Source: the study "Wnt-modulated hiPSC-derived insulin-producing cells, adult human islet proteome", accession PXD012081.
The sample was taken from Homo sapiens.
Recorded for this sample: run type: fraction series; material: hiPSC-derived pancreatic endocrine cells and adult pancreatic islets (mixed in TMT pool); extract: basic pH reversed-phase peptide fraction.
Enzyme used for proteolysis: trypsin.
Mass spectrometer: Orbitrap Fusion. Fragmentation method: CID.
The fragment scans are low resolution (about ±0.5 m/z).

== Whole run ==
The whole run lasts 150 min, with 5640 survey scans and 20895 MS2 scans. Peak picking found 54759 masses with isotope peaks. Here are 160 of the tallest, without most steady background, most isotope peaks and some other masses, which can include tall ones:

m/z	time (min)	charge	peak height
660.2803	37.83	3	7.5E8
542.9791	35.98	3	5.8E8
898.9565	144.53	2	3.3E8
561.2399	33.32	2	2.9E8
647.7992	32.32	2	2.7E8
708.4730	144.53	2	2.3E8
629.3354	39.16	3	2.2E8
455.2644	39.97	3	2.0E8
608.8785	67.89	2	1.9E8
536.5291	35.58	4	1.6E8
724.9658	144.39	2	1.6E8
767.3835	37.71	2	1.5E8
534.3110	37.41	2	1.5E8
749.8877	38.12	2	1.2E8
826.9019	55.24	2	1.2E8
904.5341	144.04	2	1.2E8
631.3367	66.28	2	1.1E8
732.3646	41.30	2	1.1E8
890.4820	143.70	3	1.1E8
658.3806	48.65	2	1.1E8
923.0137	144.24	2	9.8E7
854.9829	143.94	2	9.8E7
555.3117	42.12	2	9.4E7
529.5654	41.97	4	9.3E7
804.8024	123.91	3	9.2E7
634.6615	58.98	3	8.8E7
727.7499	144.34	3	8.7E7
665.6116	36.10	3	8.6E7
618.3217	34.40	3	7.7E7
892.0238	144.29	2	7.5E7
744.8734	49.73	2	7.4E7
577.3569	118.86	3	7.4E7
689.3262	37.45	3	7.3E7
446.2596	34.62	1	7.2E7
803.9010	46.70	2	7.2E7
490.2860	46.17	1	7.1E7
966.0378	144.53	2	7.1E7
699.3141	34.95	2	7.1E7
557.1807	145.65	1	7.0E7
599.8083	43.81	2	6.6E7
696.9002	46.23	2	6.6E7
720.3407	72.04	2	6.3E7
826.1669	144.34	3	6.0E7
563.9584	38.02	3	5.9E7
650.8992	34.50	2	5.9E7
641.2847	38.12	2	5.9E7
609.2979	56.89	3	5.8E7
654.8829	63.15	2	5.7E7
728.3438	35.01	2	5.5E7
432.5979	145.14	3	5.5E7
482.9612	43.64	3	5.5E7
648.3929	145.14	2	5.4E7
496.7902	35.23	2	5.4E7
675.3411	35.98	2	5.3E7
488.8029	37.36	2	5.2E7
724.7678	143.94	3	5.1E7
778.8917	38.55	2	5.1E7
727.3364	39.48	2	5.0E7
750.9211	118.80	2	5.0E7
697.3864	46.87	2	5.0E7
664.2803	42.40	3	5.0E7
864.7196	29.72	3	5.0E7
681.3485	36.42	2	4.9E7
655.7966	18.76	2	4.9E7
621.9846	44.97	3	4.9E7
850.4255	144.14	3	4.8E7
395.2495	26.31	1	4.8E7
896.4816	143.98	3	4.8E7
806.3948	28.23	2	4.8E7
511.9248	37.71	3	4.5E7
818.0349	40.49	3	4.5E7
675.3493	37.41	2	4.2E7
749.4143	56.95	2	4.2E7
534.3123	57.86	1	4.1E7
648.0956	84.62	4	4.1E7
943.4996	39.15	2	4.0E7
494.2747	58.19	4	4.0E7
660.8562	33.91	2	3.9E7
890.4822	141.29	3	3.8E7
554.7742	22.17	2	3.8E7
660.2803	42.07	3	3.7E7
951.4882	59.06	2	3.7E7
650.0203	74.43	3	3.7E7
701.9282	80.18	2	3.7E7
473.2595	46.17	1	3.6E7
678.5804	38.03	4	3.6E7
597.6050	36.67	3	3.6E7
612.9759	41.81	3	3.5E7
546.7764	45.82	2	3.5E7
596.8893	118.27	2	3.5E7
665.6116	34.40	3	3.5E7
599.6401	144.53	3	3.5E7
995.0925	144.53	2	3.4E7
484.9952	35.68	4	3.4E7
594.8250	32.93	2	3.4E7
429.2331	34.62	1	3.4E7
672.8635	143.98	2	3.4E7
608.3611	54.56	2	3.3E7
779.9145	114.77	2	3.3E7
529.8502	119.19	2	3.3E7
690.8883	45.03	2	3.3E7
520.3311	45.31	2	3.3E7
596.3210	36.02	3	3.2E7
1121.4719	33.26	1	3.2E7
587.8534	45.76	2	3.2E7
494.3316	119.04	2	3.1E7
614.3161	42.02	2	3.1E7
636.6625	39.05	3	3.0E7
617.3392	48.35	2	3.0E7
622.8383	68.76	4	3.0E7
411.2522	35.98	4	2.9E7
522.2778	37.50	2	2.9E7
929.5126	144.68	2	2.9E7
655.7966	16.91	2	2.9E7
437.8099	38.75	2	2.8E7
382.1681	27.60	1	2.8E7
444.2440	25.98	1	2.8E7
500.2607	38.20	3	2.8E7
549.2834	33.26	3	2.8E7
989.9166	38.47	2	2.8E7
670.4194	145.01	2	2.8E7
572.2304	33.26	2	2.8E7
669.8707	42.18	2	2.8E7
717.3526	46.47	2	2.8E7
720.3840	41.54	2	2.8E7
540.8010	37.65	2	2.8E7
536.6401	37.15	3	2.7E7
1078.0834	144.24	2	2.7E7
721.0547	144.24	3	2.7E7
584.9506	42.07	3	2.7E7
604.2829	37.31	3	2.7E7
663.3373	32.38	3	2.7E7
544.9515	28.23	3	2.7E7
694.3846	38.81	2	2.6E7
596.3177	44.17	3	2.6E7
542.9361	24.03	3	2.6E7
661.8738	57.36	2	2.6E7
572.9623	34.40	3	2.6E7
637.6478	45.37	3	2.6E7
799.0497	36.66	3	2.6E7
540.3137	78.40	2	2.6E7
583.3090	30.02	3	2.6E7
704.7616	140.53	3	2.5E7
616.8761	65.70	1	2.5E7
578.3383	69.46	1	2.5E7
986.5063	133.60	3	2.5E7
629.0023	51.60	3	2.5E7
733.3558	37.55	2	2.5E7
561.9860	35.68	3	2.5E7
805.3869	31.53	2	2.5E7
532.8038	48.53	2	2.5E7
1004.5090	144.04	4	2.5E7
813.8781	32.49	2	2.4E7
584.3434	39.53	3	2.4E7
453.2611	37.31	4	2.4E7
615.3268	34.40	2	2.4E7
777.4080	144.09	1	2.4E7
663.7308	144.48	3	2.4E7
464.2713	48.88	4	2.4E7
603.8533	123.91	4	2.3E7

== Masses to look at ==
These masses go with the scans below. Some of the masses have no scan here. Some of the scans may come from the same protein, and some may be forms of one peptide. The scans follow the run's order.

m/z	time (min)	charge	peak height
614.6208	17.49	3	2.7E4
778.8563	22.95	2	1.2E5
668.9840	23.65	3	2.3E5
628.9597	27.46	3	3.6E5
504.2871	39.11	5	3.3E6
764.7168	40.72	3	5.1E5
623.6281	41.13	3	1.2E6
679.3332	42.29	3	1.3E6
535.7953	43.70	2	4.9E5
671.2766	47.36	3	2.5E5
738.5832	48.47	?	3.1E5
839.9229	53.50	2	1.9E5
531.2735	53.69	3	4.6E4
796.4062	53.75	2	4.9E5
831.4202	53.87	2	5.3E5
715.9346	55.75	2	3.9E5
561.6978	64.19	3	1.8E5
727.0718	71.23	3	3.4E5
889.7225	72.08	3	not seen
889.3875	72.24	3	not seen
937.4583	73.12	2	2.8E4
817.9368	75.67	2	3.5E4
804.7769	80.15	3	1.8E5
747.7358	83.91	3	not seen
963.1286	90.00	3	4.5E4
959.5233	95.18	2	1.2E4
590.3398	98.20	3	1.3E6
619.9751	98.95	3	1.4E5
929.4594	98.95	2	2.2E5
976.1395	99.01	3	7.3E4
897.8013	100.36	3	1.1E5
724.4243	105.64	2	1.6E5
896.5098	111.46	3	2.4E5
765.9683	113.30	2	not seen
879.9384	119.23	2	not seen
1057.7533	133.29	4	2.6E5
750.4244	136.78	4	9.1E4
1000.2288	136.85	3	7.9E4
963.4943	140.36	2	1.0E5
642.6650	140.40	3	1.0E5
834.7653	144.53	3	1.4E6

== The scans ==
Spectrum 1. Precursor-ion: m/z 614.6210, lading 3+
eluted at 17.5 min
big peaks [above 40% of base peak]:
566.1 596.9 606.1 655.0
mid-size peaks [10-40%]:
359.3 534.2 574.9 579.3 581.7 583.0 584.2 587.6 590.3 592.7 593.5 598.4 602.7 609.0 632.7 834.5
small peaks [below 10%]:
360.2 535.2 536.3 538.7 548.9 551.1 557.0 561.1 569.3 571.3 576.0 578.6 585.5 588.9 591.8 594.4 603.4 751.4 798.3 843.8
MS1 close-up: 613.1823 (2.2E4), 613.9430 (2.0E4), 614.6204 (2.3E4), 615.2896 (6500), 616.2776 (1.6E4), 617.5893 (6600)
Assignments: 655.0 = b11^2; 834.5 = b14^2; 359.3 = b1; 534.2 = y4; 590.3 = b10^2; 609.0 = prec-H2O^3; 535.2 = y4 isotope; 360.2 = b1 isotope
Proposed peptide: [TMT6plex]-ERSDSGGSSSEPFDR
Confidence: good, 90%

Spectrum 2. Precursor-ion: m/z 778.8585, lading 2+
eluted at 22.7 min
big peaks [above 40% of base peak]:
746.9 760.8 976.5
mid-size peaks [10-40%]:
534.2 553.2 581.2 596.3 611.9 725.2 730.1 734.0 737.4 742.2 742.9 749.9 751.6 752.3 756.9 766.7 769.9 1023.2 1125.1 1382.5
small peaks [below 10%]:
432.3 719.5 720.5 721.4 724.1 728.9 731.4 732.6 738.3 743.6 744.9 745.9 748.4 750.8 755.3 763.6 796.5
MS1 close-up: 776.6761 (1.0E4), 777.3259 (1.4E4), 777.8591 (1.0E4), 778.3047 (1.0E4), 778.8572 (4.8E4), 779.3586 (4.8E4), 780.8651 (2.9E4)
Assignments: 1023.2 = b9; 769.9 = prec-H2O^2; 534.2 = y4; 1382.5 = b12; 432.3 = b2
Proposed peptide: [TMT6plex]-SDSGGSSSEPFDR
Confidence: good, 90%

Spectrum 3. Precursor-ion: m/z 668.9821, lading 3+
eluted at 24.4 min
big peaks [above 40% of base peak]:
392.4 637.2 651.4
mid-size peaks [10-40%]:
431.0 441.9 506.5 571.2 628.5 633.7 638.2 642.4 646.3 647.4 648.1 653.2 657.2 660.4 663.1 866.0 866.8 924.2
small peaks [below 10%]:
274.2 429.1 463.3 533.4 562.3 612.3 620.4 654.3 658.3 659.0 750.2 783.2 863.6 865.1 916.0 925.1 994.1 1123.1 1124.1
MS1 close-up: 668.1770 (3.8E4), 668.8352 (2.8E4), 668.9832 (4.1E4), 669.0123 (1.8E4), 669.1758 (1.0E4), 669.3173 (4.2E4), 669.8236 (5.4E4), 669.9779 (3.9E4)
Assignments: 392.4 = b5^2; 628.5 = b9^2; 646.3 = b4; 571.2 = b8^2; 441.9 = b6^2; 663.1 = prec-H2O^3; 1123.1 = y10; 994.1 = y9; 750.2 = y7; 916.0 = b15^2; 562.3 = y10^2; 865.1 = y8; 1124.1 = y10 isotope; 783.2 = b5
Proposed peptide: [TMT6plex]-DSTIHVEEN[Deamidated]GQSSESR
Confidence: good, 95%

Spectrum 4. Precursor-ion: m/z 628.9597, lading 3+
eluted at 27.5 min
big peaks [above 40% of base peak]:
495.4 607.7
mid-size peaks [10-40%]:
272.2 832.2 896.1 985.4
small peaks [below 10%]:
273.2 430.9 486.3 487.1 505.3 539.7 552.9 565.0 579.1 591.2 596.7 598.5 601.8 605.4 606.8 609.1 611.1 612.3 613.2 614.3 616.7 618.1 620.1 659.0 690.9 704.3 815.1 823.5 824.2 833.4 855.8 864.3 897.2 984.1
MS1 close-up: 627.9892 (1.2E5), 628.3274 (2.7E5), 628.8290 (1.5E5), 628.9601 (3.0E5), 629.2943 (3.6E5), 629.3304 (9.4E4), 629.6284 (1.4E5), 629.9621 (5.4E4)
Assignments: 495.4 = y8^2; 896.1 = b5; 855.8 = b12^2; 690.9 = y11^2; 430.9 = y7^2; 552.9 = y9^2; 505.3 = b2; 486.3 = y8-H2O^2; 897.2 = b5 isotope
Proposed peptide: [TMT6plex]-C[Carbamidomethyl]DM[Oxidation]EDERVISTER
Confidence: firm, 99%

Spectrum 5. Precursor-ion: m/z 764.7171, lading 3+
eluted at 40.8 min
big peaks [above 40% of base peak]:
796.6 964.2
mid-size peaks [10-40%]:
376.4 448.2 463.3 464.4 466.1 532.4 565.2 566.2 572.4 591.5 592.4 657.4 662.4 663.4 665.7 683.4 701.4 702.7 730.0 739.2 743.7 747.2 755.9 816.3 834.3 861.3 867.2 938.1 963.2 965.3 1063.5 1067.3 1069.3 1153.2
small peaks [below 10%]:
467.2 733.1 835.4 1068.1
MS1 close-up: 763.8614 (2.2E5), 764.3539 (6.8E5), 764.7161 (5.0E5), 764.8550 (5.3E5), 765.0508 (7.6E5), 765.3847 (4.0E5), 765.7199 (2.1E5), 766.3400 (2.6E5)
Assignments: 796.6 = b14^2; 739.2 = b13^2; 730.0 = y10^2; 701.4 = y4; 665.7 = y9^2; 376.4 = y1; 834.3 = b8; 572.4 = y3; 662.4 = b6; 683.4 = y4-H2O; 861.3 = b15^2; 835.4 = b8 isotope
Proposed peptide: [TMT6plex]-GSGGSSGDELREDDEPVK[TMT6plex]
Confidence: good, 90%

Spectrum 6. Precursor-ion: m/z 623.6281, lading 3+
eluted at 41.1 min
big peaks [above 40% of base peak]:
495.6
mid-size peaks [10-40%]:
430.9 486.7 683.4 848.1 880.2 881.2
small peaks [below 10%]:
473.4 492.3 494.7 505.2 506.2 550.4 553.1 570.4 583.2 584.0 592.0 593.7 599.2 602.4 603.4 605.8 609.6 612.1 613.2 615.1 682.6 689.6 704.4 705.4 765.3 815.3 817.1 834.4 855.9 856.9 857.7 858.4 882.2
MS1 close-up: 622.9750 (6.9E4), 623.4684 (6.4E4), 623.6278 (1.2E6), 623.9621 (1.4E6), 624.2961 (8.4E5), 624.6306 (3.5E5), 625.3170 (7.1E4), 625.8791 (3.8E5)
Relative to scan 4, this peptide measures about 15.99 Da lighter. Shared peaks include scan 4's b2, y7^2 and y8^2. Shifted by that mass, divided by the ion's charge: scan 4's b5 to 880.2, b12^2 to 848.1.
Assignments: 495.6 = y8^2; 880.2 = b5; 881.2 = b5 isotope; 848.1 = b12^2; 430.9 = y7^2; 486.7 = y8-NH3^2 or y8-H2O^2; 505.2 = b2; 704.4 = y6; 765.3 = b4; 492.3 = y4; 583.2 = b7^2; 506.2 = b2 isotope; 705.4 = y6 isotope
Proposed peptide: [TMT6plex]-C[Carbamidomethyl]DMEDERVISTER
Confidence: firm, 99%

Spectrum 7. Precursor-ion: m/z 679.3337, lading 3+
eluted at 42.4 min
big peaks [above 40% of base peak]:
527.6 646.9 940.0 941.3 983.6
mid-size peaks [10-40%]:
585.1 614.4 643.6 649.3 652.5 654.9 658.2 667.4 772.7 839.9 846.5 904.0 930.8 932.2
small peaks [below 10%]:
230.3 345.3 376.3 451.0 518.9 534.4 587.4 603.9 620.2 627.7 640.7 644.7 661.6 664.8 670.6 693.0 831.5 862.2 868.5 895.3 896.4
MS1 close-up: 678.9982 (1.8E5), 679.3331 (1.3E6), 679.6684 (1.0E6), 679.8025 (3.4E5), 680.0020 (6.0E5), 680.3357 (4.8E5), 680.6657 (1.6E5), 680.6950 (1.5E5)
Assignments: 527.6 = y4^2; 983.6 = b6; 846.5 = y9^2; 649.3 = y6^2; 585.1 = y5^2; 643.6 = b8-H2O^2; 652.5 = b3 or b8^2; 345.3 = b1; 640.7 = y6-H2O^2; 868.5 = b5; 376.3 = y1; 693.0 = y7^2
Proposed peptide: [TMT6plex]-DFC[Carbamidomethyl]SEDC[Carbamidomethyl]C[Carbamidomethyl]K[TMT6plex]K[TMT6plex]
Confidence: firm, 99%

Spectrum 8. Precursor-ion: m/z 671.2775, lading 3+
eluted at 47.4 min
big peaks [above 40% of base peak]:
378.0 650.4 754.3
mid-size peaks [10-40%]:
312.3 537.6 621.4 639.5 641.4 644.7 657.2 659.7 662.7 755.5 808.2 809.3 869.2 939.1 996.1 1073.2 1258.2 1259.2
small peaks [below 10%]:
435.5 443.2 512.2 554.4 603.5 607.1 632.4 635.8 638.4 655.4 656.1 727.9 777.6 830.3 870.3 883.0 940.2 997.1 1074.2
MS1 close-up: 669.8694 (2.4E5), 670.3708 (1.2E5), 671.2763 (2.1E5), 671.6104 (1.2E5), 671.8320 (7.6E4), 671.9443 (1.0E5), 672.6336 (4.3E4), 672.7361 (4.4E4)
Assignments: 754.3 = y6; 378.0 = y6^2; 808.2 = b4; 996.1 = b6; 869.2 = y7; 1258.2 = b8; 657.2 = y5; 1259.2 = b8 isotope; 939.1 = b5; 537.6 = y9^2; 809.3 = b4 isotope; 1073.2 = y9; 997.1 = b6 isotope; 870.3 = y7 isotope; 435.5 = y7^2; 940.2 = b5 isotope; 1074.2 = y9 isotope
Proposed peptide: [TMT6plex]-C[Carbamidomethyl]EC[Carbamidomethyl]EMGFDPTEDHR
Confidence: firm, 99%

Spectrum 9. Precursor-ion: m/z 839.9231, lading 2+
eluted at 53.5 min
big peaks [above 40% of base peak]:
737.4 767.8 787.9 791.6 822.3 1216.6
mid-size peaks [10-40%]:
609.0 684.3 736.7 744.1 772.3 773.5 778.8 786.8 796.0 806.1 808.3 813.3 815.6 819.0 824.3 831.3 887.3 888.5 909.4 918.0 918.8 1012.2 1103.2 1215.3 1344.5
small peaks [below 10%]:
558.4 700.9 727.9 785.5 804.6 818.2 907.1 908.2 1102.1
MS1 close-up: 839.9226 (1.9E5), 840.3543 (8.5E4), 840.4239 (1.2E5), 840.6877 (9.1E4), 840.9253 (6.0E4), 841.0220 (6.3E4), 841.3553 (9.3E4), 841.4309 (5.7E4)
Assignments: 772.3 = b5; 887.3 = b6; 558.4 = b3; 727.9 = b11-H2O^2
Proposed peptide: [TMT6plex]-EAQTLDSQIQETS
Confidence: tentative, 45%
Alternatives: another sequence or form - tentative, 55%

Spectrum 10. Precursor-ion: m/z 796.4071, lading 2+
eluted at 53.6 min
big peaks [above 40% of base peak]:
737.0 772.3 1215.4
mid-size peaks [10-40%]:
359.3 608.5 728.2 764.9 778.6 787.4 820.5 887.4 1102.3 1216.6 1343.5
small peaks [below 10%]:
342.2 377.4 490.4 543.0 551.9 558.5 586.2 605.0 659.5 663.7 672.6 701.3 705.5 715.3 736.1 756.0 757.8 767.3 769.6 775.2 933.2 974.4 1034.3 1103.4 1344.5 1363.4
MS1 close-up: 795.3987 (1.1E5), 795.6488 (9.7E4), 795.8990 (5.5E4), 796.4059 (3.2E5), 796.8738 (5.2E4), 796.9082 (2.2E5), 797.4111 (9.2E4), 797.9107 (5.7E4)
Assignments: 772.3 = b5; 1215.4 = b9; 1102.3 = b8; 887.4 = b6; 1343.5 = b10; 1216.6 = y11-NH3; 787.4 = prec-H2O^2; 359.3 = b1; 820.5 = y7; 705.5 = y6; 377.4 = y3; 558.5 = b3; 974.4 = b7; 1344.5 = b10 isotope; 1103.4 = b8 isotope; 659.5 = b4; 490.4 = y4
Proposed peptide: [TMT6plex]-EAQTLDSQIQET
Confidence: firm, 99%

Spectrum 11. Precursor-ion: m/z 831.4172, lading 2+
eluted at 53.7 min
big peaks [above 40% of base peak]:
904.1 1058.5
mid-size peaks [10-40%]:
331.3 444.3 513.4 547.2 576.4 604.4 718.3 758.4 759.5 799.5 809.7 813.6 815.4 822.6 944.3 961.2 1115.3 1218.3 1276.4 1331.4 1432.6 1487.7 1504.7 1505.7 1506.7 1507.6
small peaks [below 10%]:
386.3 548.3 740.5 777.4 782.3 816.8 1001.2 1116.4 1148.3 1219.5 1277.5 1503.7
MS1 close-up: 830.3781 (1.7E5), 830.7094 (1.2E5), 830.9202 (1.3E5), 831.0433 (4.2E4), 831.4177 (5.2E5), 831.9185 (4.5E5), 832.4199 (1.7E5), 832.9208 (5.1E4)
Assignments: 1058.5 = y10; 904.1 = y8; 822.6 = prec-H2O^2; 604.4 = b3; 1276.4 = b10; 718.3 = y6; 1218.3 = y11; 944.3 = b7 or y9-NH3; 758.4 = b5; 1331.4 = y12; 576.4 = a3; 444.3 = b2; 331.3 = b1; 815.4 = b6; 1487.7 = b12; 961.2 = y9; 740.5 = b5-H2O; 1148.3 = b9; 1001.2 = b8; 386.3 = y3; 1219.5 = y11 isotope; 1277.5 = b10 isotope
Proposed peptide: [TMT6plex]-TLC[Carbamidomethyl]PGGEGFQPNR
Confidence: firm, 99%

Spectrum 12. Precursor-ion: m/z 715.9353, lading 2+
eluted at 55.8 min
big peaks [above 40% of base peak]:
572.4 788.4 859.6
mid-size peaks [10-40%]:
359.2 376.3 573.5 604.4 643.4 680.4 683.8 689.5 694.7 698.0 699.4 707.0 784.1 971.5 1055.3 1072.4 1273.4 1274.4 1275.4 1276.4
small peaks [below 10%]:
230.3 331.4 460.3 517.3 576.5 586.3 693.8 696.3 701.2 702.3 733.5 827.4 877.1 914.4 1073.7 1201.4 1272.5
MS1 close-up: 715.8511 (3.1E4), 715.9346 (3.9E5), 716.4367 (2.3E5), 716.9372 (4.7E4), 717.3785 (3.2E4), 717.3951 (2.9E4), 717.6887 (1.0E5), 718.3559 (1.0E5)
Assignments: 572.4 = y3; 859.6 = b7; 788.4 = b6; 376.3 = y1; 604.4 = b4; 643.4 = y4; 689.5 = a5; 707.0 = prec-H2O^2; 573.5 = y3 isotope; 1072.4 = y9; 699.4 = b5-H2O; 971.5 = y8; 359.2 = b1; 1055.3 = b9; 827.4 = y6; 517.3 = b3; 586.3 = b4-H2O; 331.4 = a1; 914.4 = y7; 576.5 = a4; 460.3 = b2
Proposed peptide: [TMT6plex]-ETGSIAAPVK[TMT6plex]
Confidence: firm, 99%

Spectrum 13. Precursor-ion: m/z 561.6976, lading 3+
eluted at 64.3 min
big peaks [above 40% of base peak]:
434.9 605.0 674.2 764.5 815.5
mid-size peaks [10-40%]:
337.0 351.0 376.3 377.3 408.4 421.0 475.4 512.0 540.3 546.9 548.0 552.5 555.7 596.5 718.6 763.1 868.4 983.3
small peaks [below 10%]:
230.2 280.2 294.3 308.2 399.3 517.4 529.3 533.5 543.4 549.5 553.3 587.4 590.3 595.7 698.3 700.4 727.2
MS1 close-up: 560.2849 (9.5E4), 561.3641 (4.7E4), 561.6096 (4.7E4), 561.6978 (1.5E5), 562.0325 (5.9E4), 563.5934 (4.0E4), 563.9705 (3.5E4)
Assignments: 434.9 = b4^2; 605.0 = b8^2; 815.5 = y6; 475.4 = y2; 351.0 = b2^2 or y5-H2O^2; 408.4 = y6^2; 376.3 = y1; 718.6 = y5; 512.0 = b6^2; 294.3 = b1^2; 399.3 = b3^2 or y6-H2O^2; 700.4 = b2 or y5-H2O; 590.3 = y3; 587.4 = b1
Proposed peptide: [TMT6plex]-K[TMT6plex]LPAPGADVK[TMT6plex]
Confidence: firm, 99%

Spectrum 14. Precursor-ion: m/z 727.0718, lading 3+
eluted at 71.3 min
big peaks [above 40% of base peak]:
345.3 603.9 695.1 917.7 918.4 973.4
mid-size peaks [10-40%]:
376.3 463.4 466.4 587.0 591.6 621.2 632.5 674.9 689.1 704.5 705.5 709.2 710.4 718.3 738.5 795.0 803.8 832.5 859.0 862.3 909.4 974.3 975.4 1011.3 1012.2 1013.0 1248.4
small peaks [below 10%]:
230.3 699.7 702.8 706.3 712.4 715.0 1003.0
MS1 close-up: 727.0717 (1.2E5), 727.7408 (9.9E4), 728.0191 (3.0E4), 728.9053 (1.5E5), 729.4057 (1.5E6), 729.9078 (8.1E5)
Assignments: 603.9 = b7^2; 918.4 = y13^2; 345.3 = b1; 704.5 = y4; 689.1 = b9^2; 466.4 = b5^2; 795.0 = b11^2; 803.8 = y5; 591.6 = y3; 738.5 = b10^2; 859.0 = b12^2; 463.4 = y2; 632.5 = b8^2; 705.5 = y4 isotope; 376.3 = y1
Proposed peptide: [TMT6plex]-N[Deamidated]GGK[TMT6plex]DC[Carbamidomethyl]DGLVLQSK[TMT6plex]
Confidence: good, 90%

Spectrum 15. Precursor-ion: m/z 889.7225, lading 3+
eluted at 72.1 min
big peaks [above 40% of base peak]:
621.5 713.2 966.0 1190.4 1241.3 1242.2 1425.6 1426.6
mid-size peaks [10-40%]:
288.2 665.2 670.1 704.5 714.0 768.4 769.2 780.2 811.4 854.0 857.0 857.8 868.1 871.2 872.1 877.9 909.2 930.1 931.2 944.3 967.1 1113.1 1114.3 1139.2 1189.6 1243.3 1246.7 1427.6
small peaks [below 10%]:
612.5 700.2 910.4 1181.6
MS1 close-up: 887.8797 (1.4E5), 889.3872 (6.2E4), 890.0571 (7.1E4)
Assignments: 1241.3 = y10; 1190.4 = b18^2; 1425.6 = y12; 621.5 = y10^2; 1426.6 = y12 isotope; 966.0 = b6; 713.2 = y12^2; 1113.1 = b7; 967.1 = b6 isotope; 780.2 = b4; 930.1 = y7; 909.2 = b5; 288.2 = y2; 1246.7 = b19^2; 665.2 = b3 or y11^2; 670.1 = b9^2; 931.2 = y7 isotope; 1139.2 = y19^2; 944.3 = y16^2; 700.2 = y5; 910.4 = b5 isotope
Proposed peptide: [TMT6plex]-C[Carbamidomethyl]DC[Carbamidomethyl]DEGFQ[Deamidated]PSPTLTEC[Carbamidomethyl]HDIR
Confidence: tentative, 60%
Alternatives: [TMT6plex]-C[Carbamidomethyl]DC[Carbamidomethyl]DEGFQPSPTLTEC[Carbamidomethyl]HDIR at M+1 - speculative, 30%

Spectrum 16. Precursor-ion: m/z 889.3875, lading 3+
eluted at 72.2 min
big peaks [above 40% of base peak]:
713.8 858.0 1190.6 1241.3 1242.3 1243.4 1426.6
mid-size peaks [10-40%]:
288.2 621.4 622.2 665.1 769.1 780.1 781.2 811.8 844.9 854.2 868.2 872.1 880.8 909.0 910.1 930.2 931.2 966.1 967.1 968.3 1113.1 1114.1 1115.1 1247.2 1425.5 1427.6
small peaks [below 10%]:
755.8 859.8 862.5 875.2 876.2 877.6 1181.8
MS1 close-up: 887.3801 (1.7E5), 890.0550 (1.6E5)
Assignments: 1241.3 = b8 or y10; 1425.5 = y12; 966.1 = b6; 621.4 = y10^2; 1113.1 = b7; 1114.1 = b7 isotope; 909.0 = b5; 930.2 = y7; 288.2 = y2; 780.1 = b4; 665.1 = b3; 910.1 = b5 isotope; 859.8 = b13-H2O^2
Proposed peptide: [TMT6plex]-C[Carbamidomethyl]DC[Carbamidomethyl]DEGFQPSPTLTEC[Carbamidomethyl]HDIR
Confidence: good, 90%

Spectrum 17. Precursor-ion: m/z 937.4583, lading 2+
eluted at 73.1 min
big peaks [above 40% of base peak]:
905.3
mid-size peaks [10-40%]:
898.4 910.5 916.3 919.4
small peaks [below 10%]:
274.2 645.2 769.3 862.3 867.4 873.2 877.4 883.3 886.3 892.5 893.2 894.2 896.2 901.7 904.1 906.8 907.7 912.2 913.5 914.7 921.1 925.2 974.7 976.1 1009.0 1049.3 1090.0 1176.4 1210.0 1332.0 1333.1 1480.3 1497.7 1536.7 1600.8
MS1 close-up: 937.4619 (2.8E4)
Assignments: 898.4 = y8; 1497.7 = y13; 1600.8 = b12; 769.3 = y7; 1176.4 = b8; 976.1 = b6; 274.2 = y2
Proposed peptide: [TMT6plex]-M[Oxidation]PEEEDEAPVLDVR
Confidence: good, 90%

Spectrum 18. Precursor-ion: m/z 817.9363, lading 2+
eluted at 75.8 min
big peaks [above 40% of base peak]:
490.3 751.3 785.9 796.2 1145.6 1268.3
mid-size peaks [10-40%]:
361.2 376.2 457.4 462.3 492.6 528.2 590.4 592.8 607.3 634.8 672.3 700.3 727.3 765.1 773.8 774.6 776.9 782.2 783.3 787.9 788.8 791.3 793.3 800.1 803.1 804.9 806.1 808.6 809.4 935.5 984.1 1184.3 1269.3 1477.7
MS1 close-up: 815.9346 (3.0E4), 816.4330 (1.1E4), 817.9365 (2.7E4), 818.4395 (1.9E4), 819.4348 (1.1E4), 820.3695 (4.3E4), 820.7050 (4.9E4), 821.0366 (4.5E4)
Assignments: 1145.6 = y8; 490.3 = b2; 935.5 = y6; 590.4 = y3-NH3; 607.3 = y3; 700.3 = b4; 376.2 = y1; 672.3 = a4; 462.3 = a2; 361.2 = b1
Proposed peptide: [TMT6plex]-MEPLNN[Deamidated]VC[Carbamidomethyl]AK[TMT6plex]
Confidence: tentative, 50%
Alternatives: [TMT6plex]-MEPLN[Deamidated]NVC[Carbamidomethyl]AK[TMT6plex] - tentative, 45%

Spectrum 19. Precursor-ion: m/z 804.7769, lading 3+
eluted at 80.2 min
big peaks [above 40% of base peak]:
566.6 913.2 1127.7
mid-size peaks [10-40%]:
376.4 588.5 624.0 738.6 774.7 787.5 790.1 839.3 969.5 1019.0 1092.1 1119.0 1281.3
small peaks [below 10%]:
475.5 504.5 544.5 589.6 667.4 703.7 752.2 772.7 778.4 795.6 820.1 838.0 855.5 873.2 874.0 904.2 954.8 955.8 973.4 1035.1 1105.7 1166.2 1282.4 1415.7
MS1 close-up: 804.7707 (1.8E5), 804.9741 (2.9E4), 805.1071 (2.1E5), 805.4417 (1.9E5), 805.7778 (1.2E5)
Assignments: 913.2 = b12^2; 566.6 = y6^2; 588.5 = y3; 787.5 = y10^2; 839.3 = b5; 1019.0 = b14^2; 738.6 = b4; 969.5 = b13^2; 774.7 = y5; 376.4 = y1; 624.0 = y7^2; 1035.1 = y14^2; 904.2 = b12-H2O^2; 838.0 = y11^2; 703.7 = y4; 855.5 = b11^2; 874.0 = y12^2; 667.4 = b3; 475.5 = y2; 504.5 = b2; 820.1 = b10^2; 589.6 = y3 isotope
Proposed peptide: [TMT6plex]-NC[Carbamidomethyl]YATPTEDK[TMT6plex]ADLVK[TMT6plex]
Confidence: firm, 99%

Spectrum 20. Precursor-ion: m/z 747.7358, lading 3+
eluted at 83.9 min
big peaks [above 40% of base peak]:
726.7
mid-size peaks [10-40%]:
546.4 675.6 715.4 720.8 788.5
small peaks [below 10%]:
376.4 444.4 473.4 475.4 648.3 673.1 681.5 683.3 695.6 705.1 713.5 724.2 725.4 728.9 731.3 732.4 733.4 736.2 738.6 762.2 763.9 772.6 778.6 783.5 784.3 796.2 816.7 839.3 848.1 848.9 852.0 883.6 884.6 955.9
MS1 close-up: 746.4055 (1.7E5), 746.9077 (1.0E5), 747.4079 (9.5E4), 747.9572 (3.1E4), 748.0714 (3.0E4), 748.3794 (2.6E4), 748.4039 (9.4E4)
Assignments: 675.6 = y4; 788.5 = y5; 546.4 = y3; 376.4 = y1; 475.4 = y2
Proposed peptide: [TMT6plex]-TPLM[Oxidation]EAAENNHLEAVK[TMT6plex]
Confidence: good, 90%

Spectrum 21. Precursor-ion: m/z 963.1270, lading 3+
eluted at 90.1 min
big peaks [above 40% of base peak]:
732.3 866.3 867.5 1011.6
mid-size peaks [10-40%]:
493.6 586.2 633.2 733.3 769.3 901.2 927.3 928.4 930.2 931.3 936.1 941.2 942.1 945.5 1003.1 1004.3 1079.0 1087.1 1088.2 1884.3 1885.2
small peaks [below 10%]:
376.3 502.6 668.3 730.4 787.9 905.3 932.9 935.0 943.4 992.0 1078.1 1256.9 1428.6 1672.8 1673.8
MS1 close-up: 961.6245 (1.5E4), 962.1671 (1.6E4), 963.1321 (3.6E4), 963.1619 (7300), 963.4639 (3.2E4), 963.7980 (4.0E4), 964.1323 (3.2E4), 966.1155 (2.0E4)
Assignments: 866.3 = y5; 732.3 = b4; 867.5 = y5 isotope; 1011.6 = b15^2; 1087.1 = b7; 901.2 = y13^2; 733.3 = b4 isotope; 1088.2 = b7 isotope; 633.2 = b3; 769.3 = y4; 1256.9 = b19^2; 502.6 = y6^2; 730.4 = y10^2; 668.3 = y3; 787.9 = y11^2; 376.3 = y1; 1673.8 = b12 isotope; 1672.8 = b12; 1428.6 = b10
Proposed peptide: [TMT6plex]-NC[Carbamidomethyl]EVPEEPEDEDLVHPTYEK[TMT6plex]
Confidence: firm, 99%

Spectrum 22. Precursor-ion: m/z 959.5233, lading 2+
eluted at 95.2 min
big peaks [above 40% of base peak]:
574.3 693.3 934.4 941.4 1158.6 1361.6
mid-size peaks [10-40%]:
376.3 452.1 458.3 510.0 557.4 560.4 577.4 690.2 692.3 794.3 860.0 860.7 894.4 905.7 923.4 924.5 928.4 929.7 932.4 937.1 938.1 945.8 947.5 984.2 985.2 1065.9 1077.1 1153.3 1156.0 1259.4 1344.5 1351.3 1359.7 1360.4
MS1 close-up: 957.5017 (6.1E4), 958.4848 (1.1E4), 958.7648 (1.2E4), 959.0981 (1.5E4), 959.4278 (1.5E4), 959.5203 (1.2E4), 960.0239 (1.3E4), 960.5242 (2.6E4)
Assignments: 1361.6 = y10; 934.4 = y6; 574.3 = y3; 458.3 = b2; 557.4 = b3; 984.2 = b7; 1344.5 = b10; 376.3 = y1; 985.2 = b7 isotope
Proposed peptide: [TMT6plex]-VEVPNTDC[Carbamidomethyl]SLPTK[TMT6plex]
Confidence: good, 90%

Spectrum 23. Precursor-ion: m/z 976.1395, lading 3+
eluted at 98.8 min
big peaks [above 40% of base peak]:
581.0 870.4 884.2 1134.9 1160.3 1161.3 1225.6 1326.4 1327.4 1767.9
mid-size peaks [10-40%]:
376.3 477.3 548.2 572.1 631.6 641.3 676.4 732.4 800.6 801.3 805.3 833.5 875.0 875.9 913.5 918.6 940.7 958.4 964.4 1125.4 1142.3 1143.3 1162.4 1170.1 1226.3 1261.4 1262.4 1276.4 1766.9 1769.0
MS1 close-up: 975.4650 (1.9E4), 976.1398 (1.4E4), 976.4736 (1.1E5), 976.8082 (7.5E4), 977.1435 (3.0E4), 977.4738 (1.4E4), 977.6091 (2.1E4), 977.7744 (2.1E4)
Assignments: 1160.3 = y8; 884.2 = b16^2; 1225.6 = b22^2; 581.0 = y8^2; 1161.3 = y8 isotope; 1326.4 = b12; 1134.9 = y18^2; 870.4 = y22^3; 1327.4 = b12 isotope; 801.3 = y12^2; 1276.4 = b23^2; 477.3 = y2; 548.2 = y3; 913.5 = y23^3; 1766.9 = b16; 376.3 = y1; 875.0 = b16-H2O^2; 1261.4 = y9; 631.6 = y9^2; 1170.1 = y19^2; 641.3 = b6-H2O; 833.5 = b15^2; 676.4 = y4; 1262.4 = y9 isotope; 805.3 = y5
Proposed peptide: [Acetyl]-M[Oxidation]EPATAPRPDMAPELTPEEEQATK[TMT6plex]
Confidence: fair, 80%
Alternatives: [Acetyl]-MEPATAPRPDM[Oxidation]APELTPEEEQATK[TMT6plex] - speculative, 5%

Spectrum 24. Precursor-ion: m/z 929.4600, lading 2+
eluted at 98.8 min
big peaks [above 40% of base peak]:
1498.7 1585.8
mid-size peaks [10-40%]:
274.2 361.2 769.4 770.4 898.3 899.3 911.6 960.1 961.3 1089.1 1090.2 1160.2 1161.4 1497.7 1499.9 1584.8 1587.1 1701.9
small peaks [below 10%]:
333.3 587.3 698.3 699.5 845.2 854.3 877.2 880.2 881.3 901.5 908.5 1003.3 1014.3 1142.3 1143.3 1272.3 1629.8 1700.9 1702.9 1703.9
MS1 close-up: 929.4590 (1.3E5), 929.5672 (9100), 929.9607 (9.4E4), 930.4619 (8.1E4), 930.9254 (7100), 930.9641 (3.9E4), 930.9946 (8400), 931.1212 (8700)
Compared with scan 17, the neutral mass is about 16.00 Da lighter. Recurring here: scan 17's y2, y7, y8 and y13. Shifted by that mass: that scan's b6 to 960.1, b8 to 1160.2, b12 to 1584.8.
Assignments: 1584.8 = b12; 1497.7 = y13; 898.3 = y8; 361.2 = b1; 960.1 = b6; 274.2 = y2; 1160.2 = b8; 769.4 = y7; 845.2 = b5; 698.3 = y6 or b4-H2O; 587.3 = b3; 333.3 = a1
Proposed peptide: [TMT6plex]-MPEEEDEAPVLDVR
Confidence: firm, 99%

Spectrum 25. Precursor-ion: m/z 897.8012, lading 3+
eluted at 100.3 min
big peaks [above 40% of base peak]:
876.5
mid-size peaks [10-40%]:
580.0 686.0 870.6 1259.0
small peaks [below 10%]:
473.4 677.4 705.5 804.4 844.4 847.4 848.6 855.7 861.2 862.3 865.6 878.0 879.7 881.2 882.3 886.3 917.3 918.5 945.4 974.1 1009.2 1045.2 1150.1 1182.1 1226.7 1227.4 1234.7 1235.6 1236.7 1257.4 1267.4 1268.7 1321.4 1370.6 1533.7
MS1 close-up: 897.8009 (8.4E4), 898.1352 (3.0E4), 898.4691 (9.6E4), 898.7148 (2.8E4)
Assignments: 580.0 = y8^2; 686.0 = y10^2; 1259.0 = b18^2; 804.4 = b5; 917.3 = b6; 1321.4 = b9; 1370.6 = y10; 1182.1 = y18^2; 1533.7 = b11; 918.5 = b6 isotope; 945.4 = y6
Proposed peptide: [TMT6plex]-VC[Carbamidomethyl]SEVLQM[Oxidation]EPDNVNALK[TMT6plex]DR
Confidence: firm, 99%

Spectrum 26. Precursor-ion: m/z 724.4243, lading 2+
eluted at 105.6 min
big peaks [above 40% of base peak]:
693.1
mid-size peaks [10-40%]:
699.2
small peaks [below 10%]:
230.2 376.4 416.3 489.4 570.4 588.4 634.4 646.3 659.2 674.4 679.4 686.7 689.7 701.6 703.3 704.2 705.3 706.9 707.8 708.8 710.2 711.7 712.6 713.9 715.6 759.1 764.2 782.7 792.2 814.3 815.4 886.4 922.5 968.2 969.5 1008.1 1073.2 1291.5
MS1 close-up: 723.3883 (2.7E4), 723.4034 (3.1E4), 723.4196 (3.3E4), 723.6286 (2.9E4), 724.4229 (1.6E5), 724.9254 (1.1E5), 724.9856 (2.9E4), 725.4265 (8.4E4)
Assignments: none
Proposed peptide: unidentified

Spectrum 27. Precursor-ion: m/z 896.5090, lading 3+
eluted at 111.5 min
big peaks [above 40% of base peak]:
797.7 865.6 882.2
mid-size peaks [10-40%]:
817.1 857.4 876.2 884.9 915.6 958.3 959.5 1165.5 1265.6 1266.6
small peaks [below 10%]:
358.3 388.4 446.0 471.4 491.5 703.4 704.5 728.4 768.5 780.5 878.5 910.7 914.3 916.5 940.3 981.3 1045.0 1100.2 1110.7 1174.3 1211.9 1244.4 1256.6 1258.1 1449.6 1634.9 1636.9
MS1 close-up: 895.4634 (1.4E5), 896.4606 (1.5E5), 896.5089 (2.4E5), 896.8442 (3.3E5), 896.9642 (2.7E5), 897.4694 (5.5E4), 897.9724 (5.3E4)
Assignments: 865.6 = y15^2; 797.7 = y5; 958.3 = b6; 857.4 = b5; 1266.6 = b10; 1165.5 = y20^2; 817.1 = y14^2; 959.5 = b6 isotope; 728.4 = b4; 780.5 = y5-NH3 or b13-H2O^2; 471.4 = b2; 768.5 = y13^2; 491.5 = y7^2; 1211.9 = y9; 1045.0 = y18^2; 910.7 = y6; 1100.2 = y19-H2O^2; 1110.7 = y8
Proposed peptide: [TMT6plex]-QLQEETPPGGPLTEALPPARK[TMT6plex]
Confidence: firm, 99%

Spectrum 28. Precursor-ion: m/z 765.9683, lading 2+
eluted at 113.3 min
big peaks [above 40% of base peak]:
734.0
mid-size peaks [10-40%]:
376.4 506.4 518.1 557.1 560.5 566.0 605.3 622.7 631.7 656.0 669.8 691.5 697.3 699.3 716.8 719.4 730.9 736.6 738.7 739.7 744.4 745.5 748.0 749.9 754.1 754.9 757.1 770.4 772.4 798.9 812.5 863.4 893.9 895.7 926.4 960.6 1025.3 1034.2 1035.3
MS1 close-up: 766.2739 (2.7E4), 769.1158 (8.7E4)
Assignments: 376.4 = y1; 926.4 = y7; 812.5 = y5; 719.4 = b5; 757.1 = prec-H2O^2; 506.4 = b2; 605.3 = b3
Proposed peptide: [TMT6plex]-LYVGGPPLEK[TMT6plex]
Confidence: good, 90%

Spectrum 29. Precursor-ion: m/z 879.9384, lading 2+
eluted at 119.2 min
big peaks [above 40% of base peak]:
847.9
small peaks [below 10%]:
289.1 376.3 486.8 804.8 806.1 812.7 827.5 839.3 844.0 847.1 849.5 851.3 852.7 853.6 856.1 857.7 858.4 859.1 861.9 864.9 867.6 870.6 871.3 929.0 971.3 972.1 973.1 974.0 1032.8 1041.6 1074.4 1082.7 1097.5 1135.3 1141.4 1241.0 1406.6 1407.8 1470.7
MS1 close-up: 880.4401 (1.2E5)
Assignments: 1470.7 = b10; 289.1 = y2
Proposed peptide: [TMT6plex]-EM[Oxidation]FNLFQVTDNR
Confidence: tentative, 60%
Alternatives: another sequence or form - tentative, 40%

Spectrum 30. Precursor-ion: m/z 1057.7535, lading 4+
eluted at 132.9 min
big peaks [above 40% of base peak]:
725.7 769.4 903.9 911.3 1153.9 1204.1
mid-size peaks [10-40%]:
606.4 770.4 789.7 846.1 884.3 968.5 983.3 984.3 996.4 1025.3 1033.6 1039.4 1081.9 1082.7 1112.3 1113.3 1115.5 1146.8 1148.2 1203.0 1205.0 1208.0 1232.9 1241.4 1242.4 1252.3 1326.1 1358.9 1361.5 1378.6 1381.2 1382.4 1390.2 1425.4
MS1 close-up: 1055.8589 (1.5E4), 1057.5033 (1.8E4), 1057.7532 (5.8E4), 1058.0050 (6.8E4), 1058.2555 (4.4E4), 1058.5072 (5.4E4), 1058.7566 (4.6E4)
Assignments: 725.7 = b8^2 or y10^2; 1204.1 = b16^2; 769.4 = y4; 884.3 = y5; 789.7 = b9^2 or y12^2; 1039.4 = b23^3; 1115.5 = b25^3; 1082.7 = y17^2; 1241.4 = y8; 1232.9 = b17^2; 1112.3 = y7; 968.5 = y15^2; 1425.4 = b21^2; 1361.5 = y9-NH3 or b19^2; 846.1 = b10^2; 1146.8 = b15^2; 1242.4 = y8 isotope; 1208.0 = b27^3 or y27-H2O^3; 983.3 = y6; 770.4 = y4 isotope; 1113.3 = y7 isotope; 606.4 = y3; 1378.6 = y9
Proposed peptide: [TMT6plex]-EDNLK[TMT6plex]EFDQLDQENDDGWAGAHEEVDYTEK[TMT6plex] at M+1
Confidence: fair, 65%
Alternatives: [TMT6plex]-EDN[Deamidated]LK[TMT6plex]EFDQLDQENDDGWAGAHEEVDYTEK[TMT6plex] - speculative, 20%; another sequence or form - speculative, 15%

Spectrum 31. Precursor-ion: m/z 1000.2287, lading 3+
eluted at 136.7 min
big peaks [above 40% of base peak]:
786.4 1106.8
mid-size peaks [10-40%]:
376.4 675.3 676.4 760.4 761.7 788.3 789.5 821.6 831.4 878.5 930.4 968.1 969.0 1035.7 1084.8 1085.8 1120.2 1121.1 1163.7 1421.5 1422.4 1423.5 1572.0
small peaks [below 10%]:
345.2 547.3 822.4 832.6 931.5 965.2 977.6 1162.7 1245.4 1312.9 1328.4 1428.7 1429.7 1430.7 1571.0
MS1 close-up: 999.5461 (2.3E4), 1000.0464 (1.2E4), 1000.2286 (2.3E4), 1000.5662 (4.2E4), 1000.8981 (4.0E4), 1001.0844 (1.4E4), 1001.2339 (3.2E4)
Assignments: 786.4 = y11^2; 788.3 = b5; 675.3 = b4; 760.4 = y5; 1120.2 = b17^2; 930.4 = y7; 821.6 = y12^2; 676.4 = b4 isotope; 1084.8 = b16^2; 831.4 = y6; 376.4 = y1; 878.5 = y13^2; 1571.0 = y11; 1162.7 = y18^2; 931.5 = y7 isotope; 547.3 = b3; 977.6 = b14^2; 1428.7 = b11; 345.2 = b1
Proposed peptide: [TMT6plex]-DMAQLPETEIAPAK[TMT6plex]DVAPSTVK[TMT6plex]
Confidence: firm, 99%

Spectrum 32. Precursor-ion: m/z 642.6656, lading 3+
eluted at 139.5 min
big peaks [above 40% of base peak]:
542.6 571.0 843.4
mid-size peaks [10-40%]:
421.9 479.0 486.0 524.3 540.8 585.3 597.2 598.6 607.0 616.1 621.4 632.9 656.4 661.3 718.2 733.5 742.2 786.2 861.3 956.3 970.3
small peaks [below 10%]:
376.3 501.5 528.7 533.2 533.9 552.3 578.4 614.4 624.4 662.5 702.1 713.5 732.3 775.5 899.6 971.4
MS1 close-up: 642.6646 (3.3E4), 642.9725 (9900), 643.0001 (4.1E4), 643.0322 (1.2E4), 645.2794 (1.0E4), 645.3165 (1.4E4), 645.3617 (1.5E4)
Assignments: 542.6 = b8^2 or y9^2; 843.4 = y7; 571.0 = b9^2; 486.0 = b7^2; 786.2 = y6; 524.3 = y4; 479.0 = y8^2; 656.4 = b4; 585.3 = b3; 956.3 = y8; 702.1 = b11^2; 713.5 = b5
Proposed peptide: [TMT6plex]-LIEAGEQLGFDYGER
Confidence: firm, 99%

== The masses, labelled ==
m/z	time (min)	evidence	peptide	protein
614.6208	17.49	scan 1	[TMT6plex]-ERSDSGGSSSEPFDR	PRRC2A
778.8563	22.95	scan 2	[TMT6plex]-SDSGGSSSEPFDR	PRRC2A
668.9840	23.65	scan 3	[TMT6plex]-DSTIHVEEN[Deamidated]GQSSESR	GP2
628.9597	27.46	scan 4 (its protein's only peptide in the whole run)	[TMT6plex]-C[Carbamidomethyl]DM[Oxidation]EDERVISTER	RAB3C (rests on one peptide)
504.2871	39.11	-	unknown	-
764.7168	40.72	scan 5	[TMT6plex]-GSGGSSGDELREDDEPVK[TMT6plex]	HDGFL2
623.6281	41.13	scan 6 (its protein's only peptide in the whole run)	[TMT6plex]-C[Carbamidomethyl]DMEDERVISTER	RAB3C (rests on one peptide)
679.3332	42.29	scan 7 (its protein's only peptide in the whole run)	[TMT6plex]-DFC[Carbamidomethyl]SEDC[Carbamidomethyl]C[Carbamidomethyl]K[TMT6plex]K[TMT6plex]	ZMYM2 (rests on one peptide)
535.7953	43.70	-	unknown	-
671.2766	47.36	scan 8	[TMT6plex]-C[Carbamidomethyl]EC[Carbamidomethyl]EMGFDPTEDHR	FBN3
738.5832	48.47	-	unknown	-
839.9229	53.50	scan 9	[TMT6plex]-EAQTLDSQIQETS (only a guess)	MAP4, if the peptide is right
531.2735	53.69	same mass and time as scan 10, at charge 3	[TMT6plex]-EAQTLDSQIQET	MAP4
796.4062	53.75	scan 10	[TMT6plex]-EAQTLDSQIQET	MAP4
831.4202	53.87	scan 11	[TMT6plex]-TLC[Carbamidomethyl]PGGEGFQPNR	FBN3
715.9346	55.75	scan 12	[TMT6plex]-ETGSIAAPVK[TMT6plex]	MBTD1
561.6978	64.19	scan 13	[TMT6plex]-K[TMT6plex]LPAPGADVK[TMT6plex]	EHMT1
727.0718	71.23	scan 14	[TMT6plex]-N[Deamidated]GGK[TMT6plex]DC[Carbamidomethyl]DGLVLQSK[TMT6plex]	UNC5C
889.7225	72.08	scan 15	[TMT6plex]-C[Carbamidomethyl]DC[Carbamidomethyl]DEGFQ[Deamidated]PSPTLTEC[Carbamidomethyl]HDIR (uncertain)	FBN3
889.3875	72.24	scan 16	[TMT6plex]-C[Carbamidomethyl]DC[Carbamidomethyl]DEGFQPSPTLTEC[Carbamidomethyl]HDIR	FBN3
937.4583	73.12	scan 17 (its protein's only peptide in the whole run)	[TMT6plex]-M[Oxidation]PEEEDEAPVLDVR	RCOR1 (rests on one peptide)
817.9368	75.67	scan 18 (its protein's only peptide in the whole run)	[TMT6plex]-MEPLNN[Deamidated]VC[Carbamidomethyl]AK[TMT6plex] (site uncertain)	CLCC1 (rests on one peptide)
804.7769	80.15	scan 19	[TMT6plex]-NC[Carbamidomethyl]YATPTEDK[TMT6plex]ADLVK[TMT6plex]	GP2
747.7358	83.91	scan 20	[TMT6plex]-TPLM[Oxidation]EAAENNHLEAVK[TMT6plex]	EHMT1
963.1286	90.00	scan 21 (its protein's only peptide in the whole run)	[TMT6plex]-NC[Carbamidomethyl]EVPEEPEDEDLVHPTYEK[TMT6plex]	MORC3 (rests on one peptide)
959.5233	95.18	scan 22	[TMT6plex]-VEVPNTDC[Carbamidomethyl]SLPTK[TMT6plex]	MBTD1
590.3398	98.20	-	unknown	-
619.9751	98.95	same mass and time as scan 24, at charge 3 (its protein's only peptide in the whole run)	[TMT6plex]-MPEEEDEAPVLDVR	RCOR1 (rests on one peptide)
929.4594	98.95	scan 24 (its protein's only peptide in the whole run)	[TMT6plex]-MPEEEDEAPVLDVR	RCOR1 (rests on one peptide)
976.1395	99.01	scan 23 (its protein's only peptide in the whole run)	[Acetyl]-M[Oxidation]EPATAPRPDMAPELTPEEEQATK[TMT6plex] (site uncertain)	PTPN9 (rests on one peptide)
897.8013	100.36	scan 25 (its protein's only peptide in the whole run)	[TMT6plex]-VC[Carbamidomethyl]SEVLQM[Oxidation]EPDNVNALK[TMT6plex]DR	DNAJC3 (rests on one peptide)
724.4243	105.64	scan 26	unknown	-
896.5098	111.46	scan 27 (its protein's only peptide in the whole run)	[TMT6plex]-QLQEETPPGGPLTEALPPARK[TMT6plex]	NDUFB9 (rests on one peptide)
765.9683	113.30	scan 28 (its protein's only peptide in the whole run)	[TMT6plex]-LYVGGPPLEK[TMT6plex]	POLG (rests on one peptide)
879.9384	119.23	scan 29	[TMT6plex]-EM[Oxidation]FNLFQVTDNR (uncertain)	DIDO1, if the peptide is right
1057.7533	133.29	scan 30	[TMT6plex]-EDNLK[TMT6plex]EFDQLDQENDDGWAGAHEEVDYTEK[TMT6plex] at M+1 (modification uncertain)	PRRC2A
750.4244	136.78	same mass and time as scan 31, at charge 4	[TMT6plex]-DMAQLPETEIAPAK[TMT6plex]DVAPSTVK[TMT6plex]	MAP4
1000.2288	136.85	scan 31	[TMT6plex]-DMAQLPETEIAPAK[TMT6plex]DVAPSTVK[TMT6plex]	MAP4
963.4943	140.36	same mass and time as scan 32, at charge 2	[TMT6plex]-LIEAGEQLGFDYGER	EHMT1
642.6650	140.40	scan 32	[TMT6plex]-LIEAGEQLGFDYGER	EHMT1
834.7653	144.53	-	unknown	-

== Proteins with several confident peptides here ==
- Scans 1, 2 and 30: 3 peptides of Protein PRRC2A (PRRC2A, P48634). These scans cover residues 309-338 and 757-771 of its 2157 residues.
- Scans 3 and 19: 2 peptides of Pancreatic secretory granule membrane major glycoprotein GP2 (GP2, P55259). These scans cover residues 400-414 and 427-442 of its 537 residues.
- Scans 8, 11, 15 and 16: 3 peptides of Fibrillin-3 (FBN3, Q75N90). These scans cover residues 1387-1400, 1544-1556 and 2277-2296 of its 2809 residues.
- Scans 10 and 31: 2 peptides of Microtubule-associated protein 4 (MAP4, P27816). These scans cover residues 477-498 and 1139-1150 of its 1152 residues. Scan 9 may belong here too.
- Scans 12 and 22: 2 peptides of MBT domain-containing protein 1 (MBTD1, Q05BQ5). These scans cover residues 178-190 and 472-481 of its 628 residues.
- Scans 13, 20 and 32: 3 peptides of Histone-lysine N-methyltransferase EHMT1 (EHMT1, Q9H9B1). These scans cover residues 190-199, 808-823 and 1231-1245 of its 1298 residues.